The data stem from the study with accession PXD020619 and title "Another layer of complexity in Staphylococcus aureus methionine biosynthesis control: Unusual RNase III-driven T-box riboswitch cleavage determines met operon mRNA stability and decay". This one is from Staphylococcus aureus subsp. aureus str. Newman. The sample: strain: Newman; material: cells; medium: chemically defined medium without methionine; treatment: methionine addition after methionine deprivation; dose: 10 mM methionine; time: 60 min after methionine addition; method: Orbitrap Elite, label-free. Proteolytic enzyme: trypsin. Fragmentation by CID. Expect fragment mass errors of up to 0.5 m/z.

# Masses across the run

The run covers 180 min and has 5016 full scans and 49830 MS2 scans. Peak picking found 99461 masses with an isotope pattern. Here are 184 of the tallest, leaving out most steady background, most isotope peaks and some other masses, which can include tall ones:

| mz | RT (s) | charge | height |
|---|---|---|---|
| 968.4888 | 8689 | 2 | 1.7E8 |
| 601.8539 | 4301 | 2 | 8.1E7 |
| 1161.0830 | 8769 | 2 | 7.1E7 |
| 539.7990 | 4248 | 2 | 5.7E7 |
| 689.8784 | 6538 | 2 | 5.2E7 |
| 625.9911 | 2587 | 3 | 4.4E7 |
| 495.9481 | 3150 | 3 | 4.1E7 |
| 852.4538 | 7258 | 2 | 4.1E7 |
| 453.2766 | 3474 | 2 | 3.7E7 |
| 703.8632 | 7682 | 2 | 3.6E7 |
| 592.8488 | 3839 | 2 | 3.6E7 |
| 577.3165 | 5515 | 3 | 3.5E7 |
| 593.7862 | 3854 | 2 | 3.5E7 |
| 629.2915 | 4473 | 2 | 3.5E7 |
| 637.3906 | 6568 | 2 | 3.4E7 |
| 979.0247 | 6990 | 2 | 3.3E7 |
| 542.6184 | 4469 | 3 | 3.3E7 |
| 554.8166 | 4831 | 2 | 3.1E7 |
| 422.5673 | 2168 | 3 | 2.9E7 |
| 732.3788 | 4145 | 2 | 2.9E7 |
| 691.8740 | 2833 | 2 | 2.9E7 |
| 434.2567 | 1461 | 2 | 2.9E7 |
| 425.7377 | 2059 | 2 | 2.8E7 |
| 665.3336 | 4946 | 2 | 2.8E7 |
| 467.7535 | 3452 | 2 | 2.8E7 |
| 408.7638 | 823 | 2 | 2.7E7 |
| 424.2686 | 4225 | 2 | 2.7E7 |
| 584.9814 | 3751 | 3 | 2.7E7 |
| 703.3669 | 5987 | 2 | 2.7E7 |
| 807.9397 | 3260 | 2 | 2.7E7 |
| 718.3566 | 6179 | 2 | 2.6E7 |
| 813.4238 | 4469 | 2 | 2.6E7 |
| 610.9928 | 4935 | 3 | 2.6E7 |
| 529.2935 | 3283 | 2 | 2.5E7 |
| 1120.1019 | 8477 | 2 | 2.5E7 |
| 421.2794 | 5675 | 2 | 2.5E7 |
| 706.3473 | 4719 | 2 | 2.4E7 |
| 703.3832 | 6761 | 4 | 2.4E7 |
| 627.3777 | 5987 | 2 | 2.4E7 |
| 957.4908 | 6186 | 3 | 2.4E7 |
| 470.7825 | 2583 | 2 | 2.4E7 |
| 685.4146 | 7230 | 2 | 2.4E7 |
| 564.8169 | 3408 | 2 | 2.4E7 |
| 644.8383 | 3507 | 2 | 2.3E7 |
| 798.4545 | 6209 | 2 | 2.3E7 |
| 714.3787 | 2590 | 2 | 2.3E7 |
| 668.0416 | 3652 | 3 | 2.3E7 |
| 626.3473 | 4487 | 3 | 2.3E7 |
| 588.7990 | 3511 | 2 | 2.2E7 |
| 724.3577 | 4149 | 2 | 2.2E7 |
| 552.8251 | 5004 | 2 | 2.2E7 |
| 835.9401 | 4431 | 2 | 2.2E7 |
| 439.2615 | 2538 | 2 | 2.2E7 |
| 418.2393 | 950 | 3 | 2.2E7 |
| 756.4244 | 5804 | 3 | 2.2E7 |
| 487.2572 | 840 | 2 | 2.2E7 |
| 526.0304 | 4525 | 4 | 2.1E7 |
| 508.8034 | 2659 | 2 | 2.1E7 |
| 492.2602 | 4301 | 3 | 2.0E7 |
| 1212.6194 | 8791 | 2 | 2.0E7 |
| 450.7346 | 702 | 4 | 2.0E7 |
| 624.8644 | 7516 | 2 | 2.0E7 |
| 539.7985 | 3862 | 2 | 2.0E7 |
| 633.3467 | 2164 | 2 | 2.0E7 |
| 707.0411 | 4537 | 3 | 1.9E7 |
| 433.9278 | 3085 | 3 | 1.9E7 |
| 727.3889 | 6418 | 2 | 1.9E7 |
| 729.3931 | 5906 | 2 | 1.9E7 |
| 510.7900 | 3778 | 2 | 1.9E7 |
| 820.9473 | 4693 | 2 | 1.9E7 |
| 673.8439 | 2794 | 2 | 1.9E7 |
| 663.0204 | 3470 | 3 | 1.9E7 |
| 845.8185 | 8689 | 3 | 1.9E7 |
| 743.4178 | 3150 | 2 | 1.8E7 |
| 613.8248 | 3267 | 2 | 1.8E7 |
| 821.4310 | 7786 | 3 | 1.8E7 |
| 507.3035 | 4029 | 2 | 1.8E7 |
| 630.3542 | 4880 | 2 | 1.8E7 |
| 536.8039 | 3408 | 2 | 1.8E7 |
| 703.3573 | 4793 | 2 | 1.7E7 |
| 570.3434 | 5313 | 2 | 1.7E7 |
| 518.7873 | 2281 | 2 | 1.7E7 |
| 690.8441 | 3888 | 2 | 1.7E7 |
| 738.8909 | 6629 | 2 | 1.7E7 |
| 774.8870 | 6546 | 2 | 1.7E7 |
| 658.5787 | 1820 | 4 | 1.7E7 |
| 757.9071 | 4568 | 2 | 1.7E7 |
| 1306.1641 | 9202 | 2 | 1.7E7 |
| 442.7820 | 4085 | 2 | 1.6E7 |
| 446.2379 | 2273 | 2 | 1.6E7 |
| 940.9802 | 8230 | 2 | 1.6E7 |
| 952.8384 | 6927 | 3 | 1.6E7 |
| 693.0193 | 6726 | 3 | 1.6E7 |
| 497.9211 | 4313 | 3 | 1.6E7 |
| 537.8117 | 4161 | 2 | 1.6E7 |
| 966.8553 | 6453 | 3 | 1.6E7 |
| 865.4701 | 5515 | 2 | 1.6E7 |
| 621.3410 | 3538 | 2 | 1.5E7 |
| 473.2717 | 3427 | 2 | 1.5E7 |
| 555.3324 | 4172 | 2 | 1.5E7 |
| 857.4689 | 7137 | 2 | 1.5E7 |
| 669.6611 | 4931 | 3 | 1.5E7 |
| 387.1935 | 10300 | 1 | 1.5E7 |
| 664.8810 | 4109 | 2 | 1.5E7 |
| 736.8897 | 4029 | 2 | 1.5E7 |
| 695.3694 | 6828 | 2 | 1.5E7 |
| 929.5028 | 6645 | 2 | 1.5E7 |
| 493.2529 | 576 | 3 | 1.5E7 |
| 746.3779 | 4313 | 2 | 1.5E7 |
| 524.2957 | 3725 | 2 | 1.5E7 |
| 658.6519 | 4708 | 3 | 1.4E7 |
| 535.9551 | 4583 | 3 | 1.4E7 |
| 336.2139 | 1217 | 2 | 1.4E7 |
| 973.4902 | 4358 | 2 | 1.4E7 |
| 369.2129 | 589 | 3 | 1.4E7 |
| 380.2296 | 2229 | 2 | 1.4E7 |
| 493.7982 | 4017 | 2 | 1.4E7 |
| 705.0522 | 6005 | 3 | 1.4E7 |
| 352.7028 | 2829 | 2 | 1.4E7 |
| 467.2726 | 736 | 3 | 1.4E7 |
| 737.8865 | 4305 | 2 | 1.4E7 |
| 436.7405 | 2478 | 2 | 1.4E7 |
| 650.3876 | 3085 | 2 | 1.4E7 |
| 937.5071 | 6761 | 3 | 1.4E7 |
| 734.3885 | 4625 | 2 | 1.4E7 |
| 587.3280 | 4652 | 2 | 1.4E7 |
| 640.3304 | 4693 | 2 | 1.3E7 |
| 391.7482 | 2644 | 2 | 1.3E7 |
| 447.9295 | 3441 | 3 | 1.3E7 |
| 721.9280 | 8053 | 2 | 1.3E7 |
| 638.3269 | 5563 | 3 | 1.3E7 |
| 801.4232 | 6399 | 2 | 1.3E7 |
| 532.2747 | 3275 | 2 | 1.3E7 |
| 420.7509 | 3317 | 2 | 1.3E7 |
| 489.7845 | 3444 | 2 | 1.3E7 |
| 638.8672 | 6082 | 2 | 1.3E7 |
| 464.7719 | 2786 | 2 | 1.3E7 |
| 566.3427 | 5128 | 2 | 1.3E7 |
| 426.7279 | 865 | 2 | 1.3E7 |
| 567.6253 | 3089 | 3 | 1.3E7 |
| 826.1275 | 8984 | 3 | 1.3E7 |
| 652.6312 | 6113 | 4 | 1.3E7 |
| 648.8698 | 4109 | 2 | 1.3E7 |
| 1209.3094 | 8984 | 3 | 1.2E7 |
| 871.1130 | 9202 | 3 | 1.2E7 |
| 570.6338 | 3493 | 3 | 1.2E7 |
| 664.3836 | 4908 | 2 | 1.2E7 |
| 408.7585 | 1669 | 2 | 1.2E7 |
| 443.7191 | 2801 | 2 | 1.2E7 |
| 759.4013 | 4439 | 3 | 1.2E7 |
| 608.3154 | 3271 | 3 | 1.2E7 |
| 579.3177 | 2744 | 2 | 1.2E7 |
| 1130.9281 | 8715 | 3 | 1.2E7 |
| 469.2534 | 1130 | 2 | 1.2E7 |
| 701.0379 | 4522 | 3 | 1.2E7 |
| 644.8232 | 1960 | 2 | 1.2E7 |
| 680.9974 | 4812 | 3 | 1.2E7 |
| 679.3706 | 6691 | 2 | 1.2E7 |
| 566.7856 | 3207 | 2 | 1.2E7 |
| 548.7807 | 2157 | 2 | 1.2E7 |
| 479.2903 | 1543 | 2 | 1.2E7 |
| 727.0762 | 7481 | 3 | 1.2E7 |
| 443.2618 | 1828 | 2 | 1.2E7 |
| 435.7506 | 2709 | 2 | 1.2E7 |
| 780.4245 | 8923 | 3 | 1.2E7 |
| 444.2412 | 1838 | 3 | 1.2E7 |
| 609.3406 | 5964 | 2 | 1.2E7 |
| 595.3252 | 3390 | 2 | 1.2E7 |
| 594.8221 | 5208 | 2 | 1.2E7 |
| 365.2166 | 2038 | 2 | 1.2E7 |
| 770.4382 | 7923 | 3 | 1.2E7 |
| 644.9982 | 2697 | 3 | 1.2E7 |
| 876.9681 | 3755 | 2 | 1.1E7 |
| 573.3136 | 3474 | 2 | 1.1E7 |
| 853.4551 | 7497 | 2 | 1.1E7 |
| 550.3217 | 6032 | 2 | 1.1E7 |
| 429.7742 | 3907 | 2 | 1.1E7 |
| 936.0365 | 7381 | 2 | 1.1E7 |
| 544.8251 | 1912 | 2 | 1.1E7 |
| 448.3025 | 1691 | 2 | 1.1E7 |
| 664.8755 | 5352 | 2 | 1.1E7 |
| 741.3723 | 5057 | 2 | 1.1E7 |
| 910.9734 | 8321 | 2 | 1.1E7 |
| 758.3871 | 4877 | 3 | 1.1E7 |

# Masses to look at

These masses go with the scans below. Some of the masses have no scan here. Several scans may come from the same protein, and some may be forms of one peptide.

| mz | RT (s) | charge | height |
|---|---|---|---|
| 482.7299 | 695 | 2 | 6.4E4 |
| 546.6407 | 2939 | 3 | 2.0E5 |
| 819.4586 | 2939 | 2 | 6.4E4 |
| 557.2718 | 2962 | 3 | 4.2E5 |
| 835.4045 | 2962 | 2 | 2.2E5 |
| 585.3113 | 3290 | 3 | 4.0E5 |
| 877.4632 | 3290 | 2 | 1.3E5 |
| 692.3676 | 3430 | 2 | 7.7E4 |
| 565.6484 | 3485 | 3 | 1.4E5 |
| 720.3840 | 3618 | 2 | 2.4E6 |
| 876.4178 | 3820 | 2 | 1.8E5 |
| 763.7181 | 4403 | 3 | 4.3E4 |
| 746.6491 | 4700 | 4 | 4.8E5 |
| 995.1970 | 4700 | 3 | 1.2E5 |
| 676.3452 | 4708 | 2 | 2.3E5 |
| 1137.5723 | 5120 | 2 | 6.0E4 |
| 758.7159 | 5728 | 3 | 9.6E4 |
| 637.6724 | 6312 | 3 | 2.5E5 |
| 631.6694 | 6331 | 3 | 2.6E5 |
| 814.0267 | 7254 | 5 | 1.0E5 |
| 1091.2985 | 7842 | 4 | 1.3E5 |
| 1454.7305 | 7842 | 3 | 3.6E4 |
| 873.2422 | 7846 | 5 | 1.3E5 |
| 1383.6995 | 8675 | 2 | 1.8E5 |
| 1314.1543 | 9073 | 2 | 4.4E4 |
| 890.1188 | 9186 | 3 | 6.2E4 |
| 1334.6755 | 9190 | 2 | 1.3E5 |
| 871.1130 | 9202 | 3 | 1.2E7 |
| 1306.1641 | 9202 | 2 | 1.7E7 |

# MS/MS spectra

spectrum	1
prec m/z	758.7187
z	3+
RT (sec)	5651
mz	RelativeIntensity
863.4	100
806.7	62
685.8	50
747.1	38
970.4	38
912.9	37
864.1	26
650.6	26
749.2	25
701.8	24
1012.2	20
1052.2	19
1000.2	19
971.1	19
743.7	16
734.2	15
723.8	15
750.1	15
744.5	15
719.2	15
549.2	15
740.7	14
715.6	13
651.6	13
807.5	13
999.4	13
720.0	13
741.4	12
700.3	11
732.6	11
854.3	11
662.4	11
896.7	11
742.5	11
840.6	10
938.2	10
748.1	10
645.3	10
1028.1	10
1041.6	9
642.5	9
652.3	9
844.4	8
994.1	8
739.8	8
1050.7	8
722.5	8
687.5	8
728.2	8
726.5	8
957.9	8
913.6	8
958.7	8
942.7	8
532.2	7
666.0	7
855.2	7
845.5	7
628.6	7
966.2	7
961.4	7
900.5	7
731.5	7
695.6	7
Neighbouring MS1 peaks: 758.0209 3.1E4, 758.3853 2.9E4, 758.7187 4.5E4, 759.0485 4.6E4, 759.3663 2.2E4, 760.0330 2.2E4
Peptide call: GNYDVLVNVHGGGFTGQAQ[Deamidated]AIR 45%; alternatively GNYDVLVNVHGGGFTGQ[Deamidated]AQAIR 35%
The fragments leave the site open.
Protein: Small ribosomal subunit protein uS9 (rpsI, A6QJ59), if the peptide is right
Assigned peaks, taking the likeliest candidate: 532.2 is b_5-NH3, 549.2 is b_5, 645.3 is b_6-NH3, 662.4 is b_6, 687.5 is y_6, 700.3 is y_14^2+, 715.6 is b_14^2+, 806.7 is y_16^2+, 863.4 is y_17^2+, 912.9 is y_18^2+, 970.4 is y_19^2+, 994.1 is b_20^2+, 1050.7 is b_21^2+, 1052.2 is y_20^2+

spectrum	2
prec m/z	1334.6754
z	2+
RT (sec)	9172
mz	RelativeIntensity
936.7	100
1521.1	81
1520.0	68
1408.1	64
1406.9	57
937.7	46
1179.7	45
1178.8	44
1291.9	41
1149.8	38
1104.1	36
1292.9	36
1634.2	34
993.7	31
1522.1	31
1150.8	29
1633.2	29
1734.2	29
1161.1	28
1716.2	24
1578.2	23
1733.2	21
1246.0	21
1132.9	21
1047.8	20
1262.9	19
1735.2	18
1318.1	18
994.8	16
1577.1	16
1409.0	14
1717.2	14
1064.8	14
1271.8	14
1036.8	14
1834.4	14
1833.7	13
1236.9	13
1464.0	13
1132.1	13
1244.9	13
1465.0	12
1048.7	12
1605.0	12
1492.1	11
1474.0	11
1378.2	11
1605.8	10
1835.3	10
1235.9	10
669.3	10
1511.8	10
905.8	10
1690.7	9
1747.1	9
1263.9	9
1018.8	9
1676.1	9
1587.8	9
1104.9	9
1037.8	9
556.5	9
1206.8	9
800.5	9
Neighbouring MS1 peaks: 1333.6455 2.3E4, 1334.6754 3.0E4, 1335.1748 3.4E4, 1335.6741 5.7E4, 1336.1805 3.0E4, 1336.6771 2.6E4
Peptide call: unassigned

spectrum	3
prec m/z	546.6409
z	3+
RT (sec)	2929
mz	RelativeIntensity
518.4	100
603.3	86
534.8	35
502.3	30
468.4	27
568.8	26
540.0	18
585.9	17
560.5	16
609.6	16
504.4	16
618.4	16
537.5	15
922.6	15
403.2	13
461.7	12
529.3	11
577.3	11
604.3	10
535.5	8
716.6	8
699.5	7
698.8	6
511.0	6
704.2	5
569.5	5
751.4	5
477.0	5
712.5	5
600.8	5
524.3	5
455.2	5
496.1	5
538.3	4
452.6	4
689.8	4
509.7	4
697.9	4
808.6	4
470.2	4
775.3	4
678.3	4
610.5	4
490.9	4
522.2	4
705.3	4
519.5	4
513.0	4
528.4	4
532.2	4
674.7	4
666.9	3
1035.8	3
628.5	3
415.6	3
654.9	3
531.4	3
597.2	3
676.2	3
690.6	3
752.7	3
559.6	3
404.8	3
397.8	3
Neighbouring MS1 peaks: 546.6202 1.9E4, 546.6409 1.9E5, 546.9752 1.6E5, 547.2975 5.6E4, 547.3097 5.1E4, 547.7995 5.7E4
Peptide call: VRLVPGEGNITVNNR 99%
Protein: Small ribosomal subunit protein uS9 (rpsI, A6QJ59)
Assigned peaks: 403.2 is y_3, 404.8 is b_8^2+, 461.7 is b_9^2+, 468.4 is b_4, 502.3 is y_4, 518.4 is b_10^2+, 537.5 is y_10^2+ or a_5, 568.8 is b_11^2+, 585.9 is y_11^2+, 603.3 is y_5, 604.3 is y_5 isotope, 609.6 is b_12-H2O^2+, 618.4 is b_12^2+, 751.4 is b_7, 808.6 is b_8, 922.6 is b_9

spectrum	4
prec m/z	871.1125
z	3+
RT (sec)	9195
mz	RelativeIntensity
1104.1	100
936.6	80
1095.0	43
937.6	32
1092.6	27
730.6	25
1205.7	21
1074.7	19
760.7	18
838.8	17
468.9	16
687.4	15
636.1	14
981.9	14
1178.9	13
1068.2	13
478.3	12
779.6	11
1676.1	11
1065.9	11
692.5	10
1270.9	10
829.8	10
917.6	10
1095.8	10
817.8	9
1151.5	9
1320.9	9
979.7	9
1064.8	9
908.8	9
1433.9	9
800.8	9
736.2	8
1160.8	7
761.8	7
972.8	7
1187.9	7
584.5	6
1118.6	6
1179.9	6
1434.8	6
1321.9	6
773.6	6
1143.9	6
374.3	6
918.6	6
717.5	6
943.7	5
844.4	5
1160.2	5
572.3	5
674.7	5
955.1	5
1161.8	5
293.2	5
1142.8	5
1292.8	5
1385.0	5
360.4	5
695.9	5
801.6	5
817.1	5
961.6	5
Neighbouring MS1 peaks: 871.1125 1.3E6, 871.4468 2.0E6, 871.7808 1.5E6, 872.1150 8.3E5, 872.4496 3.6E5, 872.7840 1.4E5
Peptide call: EYLPFESLILDLNQPFDVTETK 99%
Protein: Small ribosomal subunit protein uS9 (rpsI, A6QJ59)
Assigned peaks: 293.2 is b_2, 360.4 is y_3-NH3, 468.9 is y_8^2+, 478.3 is y_4, 692.5 is y_6, 717.5 is b_12^2+, 760.7 is y_13^2+, 779.6 is b_6, 817.1 is y_14^2+, 829.8 is b_14-H2O^2+, 838.8 is b_14^2+, 936.6 is y_8, 937.6 is y_8 isotope, 961.6 is b_8-H2O, 972.8 is y_17-H2O^2+, 979.7 is b_8, 981.9 is y_17^2+, 1064.8 is y_9, 1074.7 is b_9-H2O, 1092.6 is b_9, 1095.0 is y_19-H2O^2+ or y_19-NH3^2+, 1160.2 is y_20^2+, 1178.9 is y_10, 1179.9 is y_10 isotope, 1187.9 is b_10-H2O, 1205.7 is b_10, 1320.9 is b_11, 1321.9 is b_11 isotope, 1433.9 is b_12, 1434.8 is b_12 isotope, 1676.1 is b_14

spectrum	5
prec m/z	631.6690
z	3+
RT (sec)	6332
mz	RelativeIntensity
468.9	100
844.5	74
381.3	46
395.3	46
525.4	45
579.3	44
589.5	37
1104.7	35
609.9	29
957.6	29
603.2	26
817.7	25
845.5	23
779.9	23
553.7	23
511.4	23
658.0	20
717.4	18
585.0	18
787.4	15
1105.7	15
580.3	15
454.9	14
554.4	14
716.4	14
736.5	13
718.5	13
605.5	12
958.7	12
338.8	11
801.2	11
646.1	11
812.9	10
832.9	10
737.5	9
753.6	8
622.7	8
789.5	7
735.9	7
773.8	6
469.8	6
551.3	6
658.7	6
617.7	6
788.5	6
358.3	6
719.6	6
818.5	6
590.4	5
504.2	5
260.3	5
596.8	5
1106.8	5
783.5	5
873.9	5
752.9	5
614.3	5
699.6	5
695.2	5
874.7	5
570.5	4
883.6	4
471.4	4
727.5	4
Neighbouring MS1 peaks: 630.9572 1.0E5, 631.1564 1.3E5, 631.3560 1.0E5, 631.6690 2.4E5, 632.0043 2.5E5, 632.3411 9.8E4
Peptide call: M[Oxidation]PNT[Dehydrated]HPLFIGAIVDEIK 50%; alternatively MPNT[Dehydrated]H[Oxidation]PLFIGAIVDEIK 20%
The fragments leave the site open.
Protein: Coproporphyrin III ferrochelatase (cpfC, P64124), if the peptide is right
Assigned peaks, taking the likeliest candidate: 260.3 is y_2, 338.8 is b_6^2+, 395.3 is b_7^2+, 468.9 is b_8^2+, 504.2 is y_4, 525.4 is b_9^2+, 553.7 is b_10^2+, 579.3 is b_5, 580.3 is b_5 isotope, 589.5 is b_11^2+, 646.1 is b_12^2+, 658.0 is y_12^2+, 716.4 is y_6, 717.4 is y_13-H2O^2+, 752.9 is b_14^2+, 787.4 is y_7, 788.5 is y_7 isotope, 789.5 is b_7, 817.7 is b_15^2+, 844.5 is y_8, 845.5 is y_8 isotope, 957.6 is y_9, 958.7 is y_9 isotope, 1104.7 is y_10, 1105.7 is y_10 isotope

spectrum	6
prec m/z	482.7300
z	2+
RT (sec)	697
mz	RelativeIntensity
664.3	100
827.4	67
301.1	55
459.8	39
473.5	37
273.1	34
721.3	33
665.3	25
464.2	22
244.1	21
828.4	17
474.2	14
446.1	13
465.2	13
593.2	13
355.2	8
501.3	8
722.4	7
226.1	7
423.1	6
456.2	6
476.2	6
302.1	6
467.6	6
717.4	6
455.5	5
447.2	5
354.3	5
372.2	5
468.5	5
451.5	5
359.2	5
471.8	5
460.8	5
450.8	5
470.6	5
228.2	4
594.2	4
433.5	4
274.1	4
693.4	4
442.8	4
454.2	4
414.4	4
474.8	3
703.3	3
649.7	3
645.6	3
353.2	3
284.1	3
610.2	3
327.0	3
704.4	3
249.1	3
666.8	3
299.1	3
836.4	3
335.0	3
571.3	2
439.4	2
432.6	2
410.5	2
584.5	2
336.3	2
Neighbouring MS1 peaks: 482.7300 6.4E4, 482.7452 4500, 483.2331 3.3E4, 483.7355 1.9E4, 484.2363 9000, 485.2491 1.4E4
Peptide call: HYYEQPK 99%
Protein: Coproporphyrin III ferrochelatase (cpfC, P64124)
Assigned peaks: 244.1 is y_2, 273.1 is a_2, 301.1 is b_2, 355.2 is y_3-NH3, 372.2 is y_3, 446.1 is b_3-H2O, 447.2 is b_3-H2O isotope, 464.2 is b_3, 473.5 is parent-H2O^2+, 501.3 is y_4, 593.2 is b_4, 594.2 is b_4 isotope, 664.3 is y_5, 665.3 is y_5 isotope, 703.3 is b_5-H2O, 721.3 is b_5, 722.4 is b_5 isotope, 827.4 is y_6, 828.4 is y_6 isotope

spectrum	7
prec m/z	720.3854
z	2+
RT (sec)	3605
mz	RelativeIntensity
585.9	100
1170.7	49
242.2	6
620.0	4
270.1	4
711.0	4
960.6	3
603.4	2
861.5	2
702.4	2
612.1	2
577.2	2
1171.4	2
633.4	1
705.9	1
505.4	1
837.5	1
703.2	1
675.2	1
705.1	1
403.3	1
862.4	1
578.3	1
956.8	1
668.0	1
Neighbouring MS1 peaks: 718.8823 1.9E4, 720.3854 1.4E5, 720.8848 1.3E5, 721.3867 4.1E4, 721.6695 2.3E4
Peptide call: [Carbamidomethyl]-LVPGEGNITVNNR 40%
Protein: Small ribosomal subunit protein uS9 (rpsI, A6QJ59), if the peptide is right
Assigned peaks: 242.2 is a_2, 270.1 is b_2, 403.3 is y_3, 585.9 is y_11^2+, 603.4 is y_5, 837.5 is b_8, 1170.7 is y_11

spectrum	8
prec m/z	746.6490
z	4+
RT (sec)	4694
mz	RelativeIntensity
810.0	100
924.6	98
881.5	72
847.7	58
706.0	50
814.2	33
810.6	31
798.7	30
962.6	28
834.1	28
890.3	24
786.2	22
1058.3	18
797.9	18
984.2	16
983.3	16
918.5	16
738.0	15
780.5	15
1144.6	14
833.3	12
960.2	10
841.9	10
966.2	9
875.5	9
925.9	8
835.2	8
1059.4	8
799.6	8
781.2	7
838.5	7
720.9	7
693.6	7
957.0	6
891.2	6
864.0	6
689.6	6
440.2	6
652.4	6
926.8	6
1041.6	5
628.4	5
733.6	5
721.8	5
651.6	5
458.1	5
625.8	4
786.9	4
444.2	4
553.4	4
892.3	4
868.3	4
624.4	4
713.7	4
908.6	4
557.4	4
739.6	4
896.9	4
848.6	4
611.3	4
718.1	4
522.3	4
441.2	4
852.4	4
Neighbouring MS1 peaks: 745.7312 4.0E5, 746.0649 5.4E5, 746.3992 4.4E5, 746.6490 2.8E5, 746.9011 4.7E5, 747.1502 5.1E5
Peptide call: VNETLAQIPEEEHKDTVLVVSAHSLPK 99%
Protein: Coproporphyrin III ferrochelatase (cpfC, P64124)
Assigned peaks: 557.4 is b_5, 611.3 is b_6-NH3, 628.4 is b_6, 652.4 is y_6, 706.0 is y_19^3+, 786.2 is y_21^3+, 810.0 is b_14^2+ or y_22^3+, 838.5 is y_8, 847.7 is y_23^3+ or b_23^3+, 881.5 is y_24^3+, 924.6 is y_25^3+, 962.6 is y_26^3+, 1058.3 is y_19^2+

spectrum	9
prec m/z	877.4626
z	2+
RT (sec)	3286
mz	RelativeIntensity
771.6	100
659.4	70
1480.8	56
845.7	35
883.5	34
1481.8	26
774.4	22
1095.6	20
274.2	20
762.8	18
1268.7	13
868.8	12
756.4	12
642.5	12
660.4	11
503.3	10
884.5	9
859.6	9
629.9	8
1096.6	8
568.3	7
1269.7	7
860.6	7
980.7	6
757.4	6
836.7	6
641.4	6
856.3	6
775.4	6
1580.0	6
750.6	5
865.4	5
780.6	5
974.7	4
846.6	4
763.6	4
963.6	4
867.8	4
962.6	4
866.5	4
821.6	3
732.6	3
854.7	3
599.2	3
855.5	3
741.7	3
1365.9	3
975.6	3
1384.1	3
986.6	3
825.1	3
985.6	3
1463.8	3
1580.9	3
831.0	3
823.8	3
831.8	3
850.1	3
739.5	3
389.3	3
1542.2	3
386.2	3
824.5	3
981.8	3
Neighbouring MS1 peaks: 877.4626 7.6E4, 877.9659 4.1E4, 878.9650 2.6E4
Peptide call: LVPGEGNITVN[Deamidated]NRDVR 99%
Protein: Small ribosomal subunit protein uS9 (rpsI, A6QJ59)
Assigned peaks: 274.2 is y_2, 389.3 is y_3, 629.9 is y_11^2+, 641.4 is y_5-H2O, 659.4 is y_5, 660.4 is y_5 isotope, 756.4 is y_6-H2O, 771.6 is y_14^2+, 774.4 is y_6, 775.4 is y_6 isotope, 780.6 is b_8, 868.8 is parent-H2O^2+, 962.6 is b_10-H2O, 963.6 is b_10-NH3, 974.7 is y_8, 975.6 is y_8 isotope, 980.7 is b_10, 981.8 is b_10 isotope, 1095.6 is b_11, 1096.6 is b_11 isotope, 1463.8 is b_14-NH3, 1480.8 is b_14, 1481.8 is b_14 isotope, 1580.0 is b_15, 1580.9 is b_15 isotope

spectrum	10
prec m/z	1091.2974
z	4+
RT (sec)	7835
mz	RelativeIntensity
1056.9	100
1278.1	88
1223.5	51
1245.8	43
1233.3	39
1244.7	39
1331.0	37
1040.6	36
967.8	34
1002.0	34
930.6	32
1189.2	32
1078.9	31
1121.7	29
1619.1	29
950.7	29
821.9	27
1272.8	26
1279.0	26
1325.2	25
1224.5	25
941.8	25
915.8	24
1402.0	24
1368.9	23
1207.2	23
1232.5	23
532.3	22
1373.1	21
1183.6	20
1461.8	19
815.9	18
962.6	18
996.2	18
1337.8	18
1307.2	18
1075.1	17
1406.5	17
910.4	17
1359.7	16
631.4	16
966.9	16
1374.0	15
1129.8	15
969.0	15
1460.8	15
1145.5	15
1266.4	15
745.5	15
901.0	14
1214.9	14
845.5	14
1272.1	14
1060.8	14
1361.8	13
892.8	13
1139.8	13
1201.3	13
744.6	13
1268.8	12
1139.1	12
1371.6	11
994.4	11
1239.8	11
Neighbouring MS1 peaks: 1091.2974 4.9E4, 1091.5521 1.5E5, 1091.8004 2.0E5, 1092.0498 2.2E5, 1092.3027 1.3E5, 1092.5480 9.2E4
Peptide call: RPSEEELQDLKDRYEFIGGLSPLAGTTDDQADALVSALNK 90%
Protein: Coproporphyrin III ferrochelatase (cpfC, P64124)
Assigned peaks: 532.3 is y_5, 631.4 is y_6, 744.6 is y_7, 845.5 is y_17^2+, 915.8 is b_24^3+, 930.6 is y_9, 950.7 is y_19^2+, 994.4 is y_20^2+, 1002.0 is b_27^3+ or y_10, 1040.6 is b_28^3+, 1075.1 is b_17^2+, 1078.9 is b_29^3+ or y_22^2+, 1129.8 is y_11, 1183.6 is b_32^3+, 1207.2 is b_33^3+, 1232.5 is b_21^2+, 1244.7 is y_12, 1278.1 is b_35^3+, 1359.7 is y_13, 1373.1 is b_24^2+, 1460.8 is y_14, 1461.8 is y_28^2+, 1619.1 is y_16

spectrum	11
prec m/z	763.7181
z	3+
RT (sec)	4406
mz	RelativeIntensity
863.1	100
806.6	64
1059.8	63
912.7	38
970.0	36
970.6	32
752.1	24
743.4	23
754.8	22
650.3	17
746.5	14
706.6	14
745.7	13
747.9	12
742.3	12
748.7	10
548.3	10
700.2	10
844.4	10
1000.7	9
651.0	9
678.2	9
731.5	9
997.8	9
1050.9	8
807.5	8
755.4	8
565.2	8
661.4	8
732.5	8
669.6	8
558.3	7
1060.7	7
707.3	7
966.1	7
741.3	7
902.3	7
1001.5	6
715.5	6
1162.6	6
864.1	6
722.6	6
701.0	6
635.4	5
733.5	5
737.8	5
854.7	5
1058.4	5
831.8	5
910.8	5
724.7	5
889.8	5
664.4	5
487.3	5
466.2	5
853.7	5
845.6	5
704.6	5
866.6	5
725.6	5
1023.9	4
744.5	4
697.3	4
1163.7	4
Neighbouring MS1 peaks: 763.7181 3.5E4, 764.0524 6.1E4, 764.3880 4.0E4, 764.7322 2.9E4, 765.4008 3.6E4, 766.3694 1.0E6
Peptide call: no peptide assigned

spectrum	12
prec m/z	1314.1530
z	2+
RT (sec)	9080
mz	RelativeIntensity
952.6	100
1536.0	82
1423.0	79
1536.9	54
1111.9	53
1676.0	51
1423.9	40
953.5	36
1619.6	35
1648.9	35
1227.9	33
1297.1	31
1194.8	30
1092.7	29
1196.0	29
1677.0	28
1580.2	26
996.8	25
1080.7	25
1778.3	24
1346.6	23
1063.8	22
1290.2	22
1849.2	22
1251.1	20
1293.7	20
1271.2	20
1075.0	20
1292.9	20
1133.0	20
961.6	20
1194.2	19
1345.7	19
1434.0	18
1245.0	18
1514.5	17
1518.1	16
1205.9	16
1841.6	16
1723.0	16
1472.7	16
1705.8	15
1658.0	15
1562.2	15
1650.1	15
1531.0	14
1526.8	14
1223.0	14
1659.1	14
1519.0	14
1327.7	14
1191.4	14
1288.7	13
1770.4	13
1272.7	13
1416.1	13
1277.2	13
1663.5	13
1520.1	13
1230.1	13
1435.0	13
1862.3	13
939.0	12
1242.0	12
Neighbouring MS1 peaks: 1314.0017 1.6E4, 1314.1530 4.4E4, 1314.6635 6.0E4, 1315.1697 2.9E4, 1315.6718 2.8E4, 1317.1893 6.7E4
Peptide call: EYLPFESLILDLNQP[Oxidation]FDVTETK 35%
Protein: Small ribosomal subunit protein uS9 (rpsI, A6QJ59), if the peptide is right
Assigned peaks: 952.6 is y_8, 953.5 is y_8 isotope, 961.6 is b_8-H2O, 1080.7 is y_9, 1092.7 is b_9, 1111.9 is y_19^2+, 1194.8 is y_10, 1196.0 is y_10 isotope, 1205.9 is b_10, 1423.0 is y_12, 1423.9 is y_12 isotope, 1434.0 is b_12, 1435.0 is b_12 isotope, 1531.0 is b_13-NH3, 1536.0 is y_13, 1536.9 is y_13 isotope, 1648.9 is y_14, 1650.1 is y_14 isotope, 1658.0 is b_14-H2O, 1659.1 is b_14-H2O isotope, 1676.0 is b_14, 1677.0 is b_14 isotope, 1849.2 is y_16

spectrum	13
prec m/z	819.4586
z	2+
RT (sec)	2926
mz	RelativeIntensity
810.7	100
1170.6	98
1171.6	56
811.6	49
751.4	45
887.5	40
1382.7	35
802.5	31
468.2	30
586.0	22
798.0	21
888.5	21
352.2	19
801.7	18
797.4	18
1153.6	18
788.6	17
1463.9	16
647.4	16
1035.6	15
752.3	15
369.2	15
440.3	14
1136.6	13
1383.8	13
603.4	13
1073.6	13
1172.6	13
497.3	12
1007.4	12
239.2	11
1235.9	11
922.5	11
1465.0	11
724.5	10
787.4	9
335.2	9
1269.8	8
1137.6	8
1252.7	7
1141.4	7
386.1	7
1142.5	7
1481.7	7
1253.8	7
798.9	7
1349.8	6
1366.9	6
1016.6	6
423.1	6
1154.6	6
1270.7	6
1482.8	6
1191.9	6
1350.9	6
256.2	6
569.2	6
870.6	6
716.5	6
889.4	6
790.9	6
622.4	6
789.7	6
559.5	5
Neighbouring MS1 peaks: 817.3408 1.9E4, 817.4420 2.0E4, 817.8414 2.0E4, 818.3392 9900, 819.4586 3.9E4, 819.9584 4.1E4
Same neutral mass as scan 3, in a different charge state and at about the same time. The peaks in common include that scan's b_4, b_7, b_9, y_5 and y_11^2+.
Peptide call: VRLVPGEGNITVNNR 99%
Protein: Small ribosomal subunit protein uS9 (rpsI, A6QJ59)
Assigned peaks: 239.2 is b_2-NH3, 256.2 is b_2, 352.2 is b_3-NH3, 369.2 is b_3, 440.3 is a_4, 468.2 is b_4, 586.0 is y_11^2+, 603.4 is y_5, 622.4 is b_6, 716.5 is y_6, 751.4 is b_7, 752.3 is b_7 isotope, 810.7 is parent-H2O^2+, 870.6 is y_8-NH3, 887.5 is y_8, 888.5 is y_8 isotope, 922.5 is b_9, 1016.6 is y_9, 1035.6 is b_10, 1073.6 is y_10, 1136.6 is b_11, 1137.6 is b_11 isotope, 1153.6 is y_11-NH3, 1154.6 is y_11-NH3 isotope, 1170.6 is y_11, 1171.6 is y_11 isotope, 1252.7 is y_12-NH3, 1253.8 is y_12-NH3 isotope, 1269.8 is y_12, 1270.7 is y_12 isotope, 1349.8 is b_13, 1350.9 is b_13 isotope, 1382.7 is y_13, 1383.8 is y_13 isotope, 1463.9 is b_14, 1465.0 is b_14 isotope

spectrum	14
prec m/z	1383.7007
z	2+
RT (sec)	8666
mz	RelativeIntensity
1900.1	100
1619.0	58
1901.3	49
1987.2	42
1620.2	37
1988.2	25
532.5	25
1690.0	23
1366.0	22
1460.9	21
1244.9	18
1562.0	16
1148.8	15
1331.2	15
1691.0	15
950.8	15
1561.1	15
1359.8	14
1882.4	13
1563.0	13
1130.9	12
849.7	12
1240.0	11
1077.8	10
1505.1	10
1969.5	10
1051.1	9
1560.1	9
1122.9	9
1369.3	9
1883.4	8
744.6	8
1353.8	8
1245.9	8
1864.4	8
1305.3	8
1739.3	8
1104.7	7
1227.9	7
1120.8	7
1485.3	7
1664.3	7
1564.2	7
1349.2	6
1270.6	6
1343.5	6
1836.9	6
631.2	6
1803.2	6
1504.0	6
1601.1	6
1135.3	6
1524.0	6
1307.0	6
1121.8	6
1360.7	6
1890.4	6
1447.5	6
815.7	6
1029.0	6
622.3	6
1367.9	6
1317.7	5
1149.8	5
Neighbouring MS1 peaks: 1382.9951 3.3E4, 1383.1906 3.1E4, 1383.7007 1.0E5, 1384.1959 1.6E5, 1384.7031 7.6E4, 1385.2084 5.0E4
Relative to scan 10, this peptide measures about 1595.77 Da lighter. Recurring here: scan 10's y_5, y_7, y_12, y_13, y_14, y_16 and y_19^2+.
Peptide call: YEFIGGLSPLAGTTDDQADALVSALNK 99%
Protein: Coproporphyrin III ferrochelatase (cpfC, P64124)
Assigned peaks: 532.5 is y_5, 744.6 is y_7, 815.7 is y_8, 849.7 is b_8-H2O, 950.8 is y_19^2+, 1077.8 is b_10, 1120.8 is a_11, 1130.9 is b_11-H2O, 1148.8 is b_11, 1149.8 is b_11 isotope, 1244.9 is y_12, 1245.9 is y_12 isotope, 1307.0 is b_13, 1359.8 is y_13, 1360.7 is y_13 isotope, 1460.9 is y_14, 1562.0 is y_15, 1563.0 is y_15 isotope, 1619.0 is y_16, 1620.2 is y_16 isotope, 1690.0 is y_17, 1691.0 is y_17 isotope, 1836.9 is b_18, 1900.1 is y_19, 1901.3 is y_19 isotope, 1987.2 is y_20, 1988.2 is y_20 isotope

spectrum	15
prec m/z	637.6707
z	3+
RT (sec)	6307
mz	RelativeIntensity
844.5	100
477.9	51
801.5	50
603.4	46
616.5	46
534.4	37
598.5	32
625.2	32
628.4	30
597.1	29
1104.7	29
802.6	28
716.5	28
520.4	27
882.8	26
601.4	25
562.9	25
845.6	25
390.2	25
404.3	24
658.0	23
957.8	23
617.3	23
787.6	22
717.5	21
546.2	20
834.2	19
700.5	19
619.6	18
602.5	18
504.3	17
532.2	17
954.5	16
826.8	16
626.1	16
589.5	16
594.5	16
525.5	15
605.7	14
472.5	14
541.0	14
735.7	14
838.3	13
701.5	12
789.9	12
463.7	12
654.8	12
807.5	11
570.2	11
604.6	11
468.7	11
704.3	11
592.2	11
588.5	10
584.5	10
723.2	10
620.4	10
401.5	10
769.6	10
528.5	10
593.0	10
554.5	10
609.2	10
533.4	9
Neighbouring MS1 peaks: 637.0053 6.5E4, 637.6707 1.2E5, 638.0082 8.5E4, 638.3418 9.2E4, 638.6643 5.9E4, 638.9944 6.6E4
Peptide call: M[Oxidation]PNTHPLFIGAIVDEIK 99%
Protein: Coproporphyrin III ferrochelatase (cpfC, P64124)
Assigned peaks: 404.3 is b_7^2+, 477.9 is b_8^2+, 504.3 is y_4, 534.4 is b_9^2+, 562.9 is b_10^2+, 598.5 is b_11^2+, 603.4 is y_5, 604.6 is y_5 isotope, 658.0 is y_12^2+, 716.5 is y_6, 787.6 is y_7, 807.5 is b_7, 826.8 is b_15^2+, 834.2 is y_15^2+, 844.5 is y_8, 845.6 is y_8 isotope, 954.5 is b_8, 1104.7 is y_10

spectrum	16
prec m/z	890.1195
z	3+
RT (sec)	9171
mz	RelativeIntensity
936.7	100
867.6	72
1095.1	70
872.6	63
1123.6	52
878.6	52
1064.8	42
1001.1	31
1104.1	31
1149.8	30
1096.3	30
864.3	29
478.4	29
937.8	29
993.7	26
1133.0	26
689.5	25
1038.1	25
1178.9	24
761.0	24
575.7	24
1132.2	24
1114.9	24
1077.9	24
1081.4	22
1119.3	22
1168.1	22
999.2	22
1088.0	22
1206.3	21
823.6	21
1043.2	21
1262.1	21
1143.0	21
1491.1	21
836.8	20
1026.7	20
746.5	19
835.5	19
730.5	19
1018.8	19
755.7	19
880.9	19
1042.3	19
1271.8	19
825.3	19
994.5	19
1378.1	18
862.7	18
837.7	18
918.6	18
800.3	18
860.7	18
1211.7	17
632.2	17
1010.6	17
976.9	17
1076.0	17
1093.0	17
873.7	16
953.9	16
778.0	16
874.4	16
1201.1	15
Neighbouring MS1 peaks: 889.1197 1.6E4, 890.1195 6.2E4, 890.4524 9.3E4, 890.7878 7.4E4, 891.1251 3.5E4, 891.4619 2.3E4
Peptide call: [Carbamidomethyl]-EYLPFESLILDLNQPFDVTETK 25%
Protein: Small ribosomal subunit protein uS9 (rpsI, A6QJ59), if the peptide is right
Assigned peaks: 478.4 is y_4, 689.5 is b_5-H2O or b_11^2+, 836.8 is b_6, 918.6 is y_8-H2O, 936.7 is y_8, 937.8 is y_8 isotope, 1064.8 is y_9, 1149.8 is b_9, 1178.9 is y_10, 1262.1 is b_21^2+, 1491.1 is b_12

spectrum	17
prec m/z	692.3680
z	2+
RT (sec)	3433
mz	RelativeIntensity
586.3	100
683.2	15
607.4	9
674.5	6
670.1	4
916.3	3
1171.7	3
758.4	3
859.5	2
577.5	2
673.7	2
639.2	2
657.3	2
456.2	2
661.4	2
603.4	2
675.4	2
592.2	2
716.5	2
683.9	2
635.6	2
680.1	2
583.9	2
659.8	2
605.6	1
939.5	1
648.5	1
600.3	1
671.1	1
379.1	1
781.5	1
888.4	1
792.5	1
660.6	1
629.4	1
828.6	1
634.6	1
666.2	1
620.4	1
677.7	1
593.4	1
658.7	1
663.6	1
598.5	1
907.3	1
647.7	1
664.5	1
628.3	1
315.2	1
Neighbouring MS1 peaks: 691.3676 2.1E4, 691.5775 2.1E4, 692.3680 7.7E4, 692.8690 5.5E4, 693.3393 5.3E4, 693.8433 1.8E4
Peptide call: unidentified

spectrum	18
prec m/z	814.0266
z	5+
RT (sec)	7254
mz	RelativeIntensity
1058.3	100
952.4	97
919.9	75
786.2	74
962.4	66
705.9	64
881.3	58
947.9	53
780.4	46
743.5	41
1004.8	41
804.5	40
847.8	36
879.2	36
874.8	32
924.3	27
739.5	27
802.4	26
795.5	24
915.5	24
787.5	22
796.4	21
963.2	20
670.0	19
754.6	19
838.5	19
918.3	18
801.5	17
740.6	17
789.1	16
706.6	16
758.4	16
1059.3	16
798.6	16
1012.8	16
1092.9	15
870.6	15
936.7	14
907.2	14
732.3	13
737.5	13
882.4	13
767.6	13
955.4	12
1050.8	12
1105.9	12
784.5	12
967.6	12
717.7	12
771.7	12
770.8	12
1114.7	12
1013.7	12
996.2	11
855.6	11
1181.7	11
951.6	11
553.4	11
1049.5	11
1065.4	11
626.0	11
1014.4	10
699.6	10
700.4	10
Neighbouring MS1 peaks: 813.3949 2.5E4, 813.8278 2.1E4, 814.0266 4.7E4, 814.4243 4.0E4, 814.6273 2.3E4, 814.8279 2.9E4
Peptide call: FIEYWTNKVNETLAQIPEEEHKDTVLVVSAHSLPK with an M+1 precursor 65%; alternatively FIEYWTN[Deamidated]KVNETLAQIPEEEHKDTVLVVSAHSLPK 15%; alternatively FIEYWTNKVN[Deamidated]ETLAQIPEEEHKDTVLVVSAHSLPK 5%
Deamidation and a 13C precursor both add about 1 Da.
Protein: Coproporphyrin III ferrochelatase (cpfC, P64124)
Assigned peaks, taking the likeliest candidate: 553.4 is b_4, 705.9 is y_19^3+, 739.5 is y_7 or b_5, 743.5 is y_20^3+, 786.2 is y_21^3+, 838.5 is y_8, 847.8 is y_23^3+, 855.6 is b_14^2+, 881.3 is y_24^3+, 919.9 is b_15^2+, 962.4 is y_26^3+, 1050.8 is y_10, 1058.3 is y_19^2+, 1114.7 is y_20^2+, 1181.7 is b_9

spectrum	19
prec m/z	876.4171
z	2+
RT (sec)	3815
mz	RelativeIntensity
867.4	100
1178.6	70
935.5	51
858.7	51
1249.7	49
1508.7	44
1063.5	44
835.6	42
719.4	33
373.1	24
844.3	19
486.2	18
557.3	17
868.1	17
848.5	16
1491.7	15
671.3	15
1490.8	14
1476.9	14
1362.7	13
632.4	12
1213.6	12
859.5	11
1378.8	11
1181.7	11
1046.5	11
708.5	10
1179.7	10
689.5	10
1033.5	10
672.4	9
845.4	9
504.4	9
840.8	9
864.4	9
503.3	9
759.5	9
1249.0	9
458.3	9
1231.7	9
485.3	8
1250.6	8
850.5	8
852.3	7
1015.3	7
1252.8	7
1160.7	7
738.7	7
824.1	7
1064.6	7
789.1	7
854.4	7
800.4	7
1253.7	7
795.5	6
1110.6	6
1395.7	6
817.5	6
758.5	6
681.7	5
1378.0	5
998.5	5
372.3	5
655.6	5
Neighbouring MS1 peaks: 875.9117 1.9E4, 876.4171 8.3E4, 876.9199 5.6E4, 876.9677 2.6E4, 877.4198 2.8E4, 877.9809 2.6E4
Peptide call: QFNLADQSESQM[Oxidation]IPK 99%
Protein: HTH-type transcriptional regulator SarS (sarS, A6QD96)
Assigned peaks: 372.3 is b_3-H2O, 373.1 is b_3-NH3, 485.3 is b_4-H2O, 486.2 is b_4-NH3, 503.3 is b_4, 504.4 is y_4, 557.3 is b_5-NH3, 632.4 is y_5, 671.3 is b_6-H2O, 689.5 is b_6, 719.4 is y_6, 800.4 is b_7-NH3, 817.5 is b_7, 848.5 is y_7, 867.4 is parent-H2O^2+, 935.5 is y_8, 1015.3 is b_9-H2O, 1033.5 is b_9, 1046.5 is y_9-NH3, 1063.5 is y_9, 1064.6 is y_9 isotope, 1160.7 is y_10-H2O, 1178.6 is y_10, 1179.7 is y_10 isotope, 1231.7 is y_11-H2O or b_11-NH3, 1249.7 is y_11, 1250.6 is y_11 isotope, 1362.7 is y_12, 1395.7 is b_12, 1476.9 is y_13, 1491.7 is b_13-NH3, 1508.7 is b_13

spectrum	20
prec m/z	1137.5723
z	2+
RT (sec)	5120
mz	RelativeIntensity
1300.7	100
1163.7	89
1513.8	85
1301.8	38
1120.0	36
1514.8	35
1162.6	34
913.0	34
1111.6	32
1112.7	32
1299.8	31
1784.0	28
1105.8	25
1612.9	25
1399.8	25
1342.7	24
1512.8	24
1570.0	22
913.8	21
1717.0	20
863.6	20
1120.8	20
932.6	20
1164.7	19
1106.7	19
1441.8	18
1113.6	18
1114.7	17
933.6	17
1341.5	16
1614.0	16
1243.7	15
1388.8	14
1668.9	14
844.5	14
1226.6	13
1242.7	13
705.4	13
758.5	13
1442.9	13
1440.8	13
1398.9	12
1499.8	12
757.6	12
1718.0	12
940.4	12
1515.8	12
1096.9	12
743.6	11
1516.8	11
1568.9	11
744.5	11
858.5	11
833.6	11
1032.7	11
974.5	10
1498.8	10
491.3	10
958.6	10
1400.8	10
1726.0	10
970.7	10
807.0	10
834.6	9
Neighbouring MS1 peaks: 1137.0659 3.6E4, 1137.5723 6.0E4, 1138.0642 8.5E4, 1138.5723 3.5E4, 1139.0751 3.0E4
Peptide call: GNYDVLVNVHGGGFTGQAQ[Deamidated]AIR 40%; alternatively GNYDVLVNVHGGGFTGQ[Deamidated]AQAIR 35%; alternatively GNYDVLVN[Deamidated]VHGGGFTGQAQAIR 5%
The fragments leave the site open.
Protein: Small ribosomal subunit protein uS9 (rpsI, A6QJ59), if the peptide is right
Assigned peaks, taking the likeliest candidate: 757.6 is y_15^2+, 807.0 is y_16^2+, 858.5 is b_8-NH3, 863.6 is y_17^2+, 913.0 is y_18^2+, 958.6 is b_19^2+, 970.7 is y_19^2+, 974.5 is b_9, 1111.6 is b_10, 1163.7 is y_12, 1164.7 is y_12 isotope, 1300.7 is y_13, 1301.8 is y_13 isotope, 1399.8 is y_14, 1400.8 is y_14 isotope, 1512.8 is b_15-H2O, 1513.8 is y_15, 1514.8 is y_15 isotope, 1612.9 is y_16, 1614.0 is y_16 isotope, 1726.0 is y_17

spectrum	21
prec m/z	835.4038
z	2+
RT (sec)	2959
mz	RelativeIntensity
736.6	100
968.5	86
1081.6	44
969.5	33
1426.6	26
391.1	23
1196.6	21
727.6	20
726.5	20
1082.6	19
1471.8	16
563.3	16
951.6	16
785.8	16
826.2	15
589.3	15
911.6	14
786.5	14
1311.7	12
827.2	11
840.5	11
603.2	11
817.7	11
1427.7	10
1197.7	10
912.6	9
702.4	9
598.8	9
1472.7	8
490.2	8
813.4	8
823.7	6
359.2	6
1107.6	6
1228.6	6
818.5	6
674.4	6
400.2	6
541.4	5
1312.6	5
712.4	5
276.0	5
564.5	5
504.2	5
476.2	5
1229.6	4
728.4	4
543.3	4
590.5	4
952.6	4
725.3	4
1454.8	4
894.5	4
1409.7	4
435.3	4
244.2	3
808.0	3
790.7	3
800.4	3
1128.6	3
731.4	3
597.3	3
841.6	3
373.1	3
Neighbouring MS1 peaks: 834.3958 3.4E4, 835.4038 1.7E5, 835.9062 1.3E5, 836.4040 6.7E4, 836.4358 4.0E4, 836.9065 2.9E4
Peptide call: VVC[Carbamidomethyl]DDIGANYYRPK 99%
Protein: Coproporphyrin III ferrochelatase (cpfC, P64124)
Assigned peaks: 244.2 is y_2, 359.2 is b_3, 400.2 is y_3, 541.4 is y_9^2+, 563.3 is y_4, 564.5 is y_4 isotope, 589.3 is b_5, 598.8 is y_10^2+, 674.4 is a_6, 702.4 is b_6, 726.5 is y_5, 727.6 is y_12-H2O^2+, 731.4 is a_7, 736.6 is y_12^2+, 785.8 is y_13^2+, 826.2 is parent-H2O^2+, 840.5 is y_6, 841.6 is y_6 isotope, 894.5 is y_7-NH3, 911.6 is y_7, 912.6 is y_7 isotope, 951.6 is y_8-NH3, 952.6 is y_8-NH3 isotope, 968.5 is y_8, 969.5 is y_8 isotope, 1081.6 is y_9, 1082.6 is y_9 isotope, 1107.6 is b_10, 1196.6 is y_10, 1197.7 is y_10 isotope, 1311.7 is y_11, 1312.6 is y_11 isotope, 1409.7 is b_12-NH3, 1426.6 is b_12, 1427.7 is b_12 isotope, 1454.8 is y_12-NH3, 1471.8 is y_12, 1472.7 is y_12 isotope

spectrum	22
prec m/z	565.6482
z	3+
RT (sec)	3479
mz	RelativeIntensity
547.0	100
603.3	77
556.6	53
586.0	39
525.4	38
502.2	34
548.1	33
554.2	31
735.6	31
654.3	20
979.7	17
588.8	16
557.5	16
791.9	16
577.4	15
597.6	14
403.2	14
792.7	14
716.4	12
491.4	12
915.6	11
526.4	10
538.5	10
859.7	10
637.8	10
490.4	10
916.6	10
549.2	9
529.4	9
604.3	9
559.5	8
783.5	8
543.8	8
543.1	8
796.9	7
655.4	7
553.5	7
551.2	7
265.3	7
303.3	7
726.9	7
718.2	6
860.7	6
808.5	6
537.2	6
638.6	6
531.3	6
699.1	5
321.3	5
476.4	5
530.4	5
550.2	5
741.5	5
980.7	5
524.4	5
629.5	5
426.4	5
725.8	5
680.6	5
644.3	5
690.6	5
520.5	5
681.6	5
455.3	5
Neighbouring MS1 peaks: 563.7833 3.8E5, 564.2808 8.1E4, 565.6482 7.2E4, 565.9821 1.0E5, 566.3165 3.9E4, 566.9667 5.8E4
Compared with scan 13, the neutral mass is about 57.02 Da heavier. Recurring here: scan 13's y_5, y_6 and y_11^2+. Moved by the same mass: scan 13's b_3 to 426.4, b_4 to 525.4, b_7 to 808.5, b_9 to 979.7.
Peptide call: [Carbamidomethyl]-VRLVPGEGNITVNNR 55%
Protein: Small ribosomal subunit protein uS9 (rpsI, A6QJ59), if the peptide is right
Assigned peaks: 403.2 is y_3, 426.4 is b_3, 490.4 is b_9^2+, 502.2 is y_4, 525.4 is b_4, 526.4 is b_4 isotope, 537.2 is y_10^2+, 547.0 is b_10^2+, 586.0 is y_11^2+, 597.6 is b_11^2+, 603.3 is y_5, 604.3 is y_5 isotope, 716.4 is y_6, 808.5 is b_7, 979.7 is b_9, 980.7 is b_9 isotope

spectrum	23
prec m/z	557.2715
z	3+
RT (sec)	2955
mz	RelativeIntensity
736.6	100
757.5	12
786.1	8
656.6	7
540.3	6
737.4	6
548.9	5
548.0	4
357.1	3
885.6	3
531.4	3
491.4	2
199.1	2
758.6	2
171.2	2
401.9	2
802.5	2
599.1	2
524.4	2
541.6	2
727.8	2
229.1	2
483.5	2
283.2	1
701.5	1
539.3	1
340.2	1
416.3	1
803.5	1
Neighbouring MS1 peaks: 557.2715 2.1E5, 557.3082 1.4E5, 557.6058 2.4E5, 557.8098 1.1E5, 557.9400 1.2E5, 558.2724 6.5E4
Peptide call: VVC[Carbamidomethyl]DDIGANYYRPK 90%
Protein: Coproporphyrin III ferrochelatase (cpfC, P64124)
Assigned peaks: 171.2 is a_2, 199.1 is b_2, 491.4 is y_12^3+, 656.6 is y_11^2+, 736.6 is y_12^2+, 786.1 is y_13^2+

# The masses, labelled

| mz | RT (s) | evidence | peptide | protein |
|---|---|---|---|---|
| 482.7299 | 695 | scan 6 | HYYEQPK | cpfC |
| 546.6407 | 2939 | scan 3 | VRLVPGEGNITVNNR | rpsI |
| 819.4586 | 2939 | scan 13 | VRLVPGEGNITVNNR | rpsI |
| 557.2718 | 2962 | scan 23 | VVC[Carbamidomethyl]DDIGANYYRPK | cpfC |
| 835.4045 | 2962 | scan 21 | VVC[Carbamidomethyl]DDIGANYYRPK | cpfC |
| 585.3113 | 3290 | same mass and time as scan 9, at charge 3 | LVPGEGNITVN[Deamidated]NRDVR | rpsI |
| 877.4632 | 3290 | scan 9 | LVPGEGNITVN[Deamidated]NRDVR | rpsI |
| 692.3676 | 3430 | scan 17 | unknown | - |
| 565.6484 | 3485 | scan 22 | [Carbamidomethyl]-VRLVPGEGNITVNNR (uncertain) | rpsI, if the peptide is right |
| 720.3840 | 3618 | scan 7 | [Carbamidomethyl]-LVPGEGNITVNNR (only a guess) | rpsI, if the peptide is right |
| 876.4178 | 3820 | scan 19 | QFNLADQSESQM[Oxidation]IPK | sarS |
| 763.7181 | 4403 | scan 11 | unknown | - |
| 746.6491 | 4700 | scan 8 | VNETLAQIPEEEHKDTVLVVSAHSLPK | cpfC |
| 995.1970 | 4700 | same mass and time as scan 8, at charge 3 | VNETLAQIPEEEHKDTVLVVSAHSLPK | cpfC |
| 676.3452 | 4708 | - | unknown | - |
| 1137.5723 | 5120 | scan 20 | GNYDVLVNVHGGGFTGQAQ[Deamidated]AIR (only a guess) | rpsI, if the peptide is right |
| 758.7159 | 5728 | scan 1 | GNYDVLVNVHGGGFTGQAQ[Deamidated]AIR (only a guess) | rpsI, if the peptide is right |
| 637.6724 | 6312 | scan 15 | M[Oxidation]PNTHPLFIGAIVDEIK | cpfC |
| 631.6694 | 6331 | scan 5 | M[Oxidation]PNT[Dehydrated]HPLFIGAIVDEIK (only a guess) | cpfC, if the peptide is right |
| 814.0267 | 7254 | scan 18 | FIEYWTNKVNETLAQIPEEEHKDTVLVVSAHSLPK with an M+1 precursor (uncertain) | cpfC |
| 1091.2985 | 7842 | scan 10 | RPSEEELQDLKDRYEFIGGLSPLAGTTDDQADALVSALNK | cpfC |
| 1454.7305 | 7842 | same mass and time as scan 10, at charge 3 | RPSEEELQDLKDRYEFIGGLSPLAGTTDDQADALVSALNK | cpfC |
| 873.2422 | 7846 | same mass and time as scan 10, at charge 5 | RPSEEELQDLKDRYEFIGGLSPLAGTTDDQADALVSALNK | cpfC |
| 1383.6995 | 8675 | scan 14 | YEFIGGLSPLAGTTDDQADALVSALNK | cpfC |
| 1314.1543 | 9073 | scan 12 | EYLPFESLILDLNQP[Oxidation]FDVTETK (only a guess) | rpsI, if the peptide is right |
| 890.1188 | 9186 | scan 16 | [Carbamidomethyl]-EYLPFESLILDLNQPFDVTETK (only a guess) | rpsI, if the peptide is right |
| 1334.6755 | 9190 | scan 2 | unknown | - |
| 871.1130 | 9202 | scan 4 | EYLPFESLILDLNQPFDVTETK | rpsI |
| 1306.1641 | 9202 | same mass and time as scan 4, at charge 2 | EYLPFESLILDLNQPFDVTETK | rpsI |

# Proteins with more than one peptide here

- Scans 3, 4, 9 and 13: 3 peptides of Small ribosomal subunit protein uS9 (rpsI, A6QJ59). These scans cover residues 19-58 of its 130 residues. Scans 1, 7, 12, 16, 20 and 22 may belong here too.
- Scans 6, 8, 10, 14, 15, 18, 21 and 23: 7 peptides of Coproporphyrin III ferrochelatase (cpfC, P64124). These scans cover residues 33-72, 144-185 and 274-304 of its 307 residues. Scan 5 may belong here too.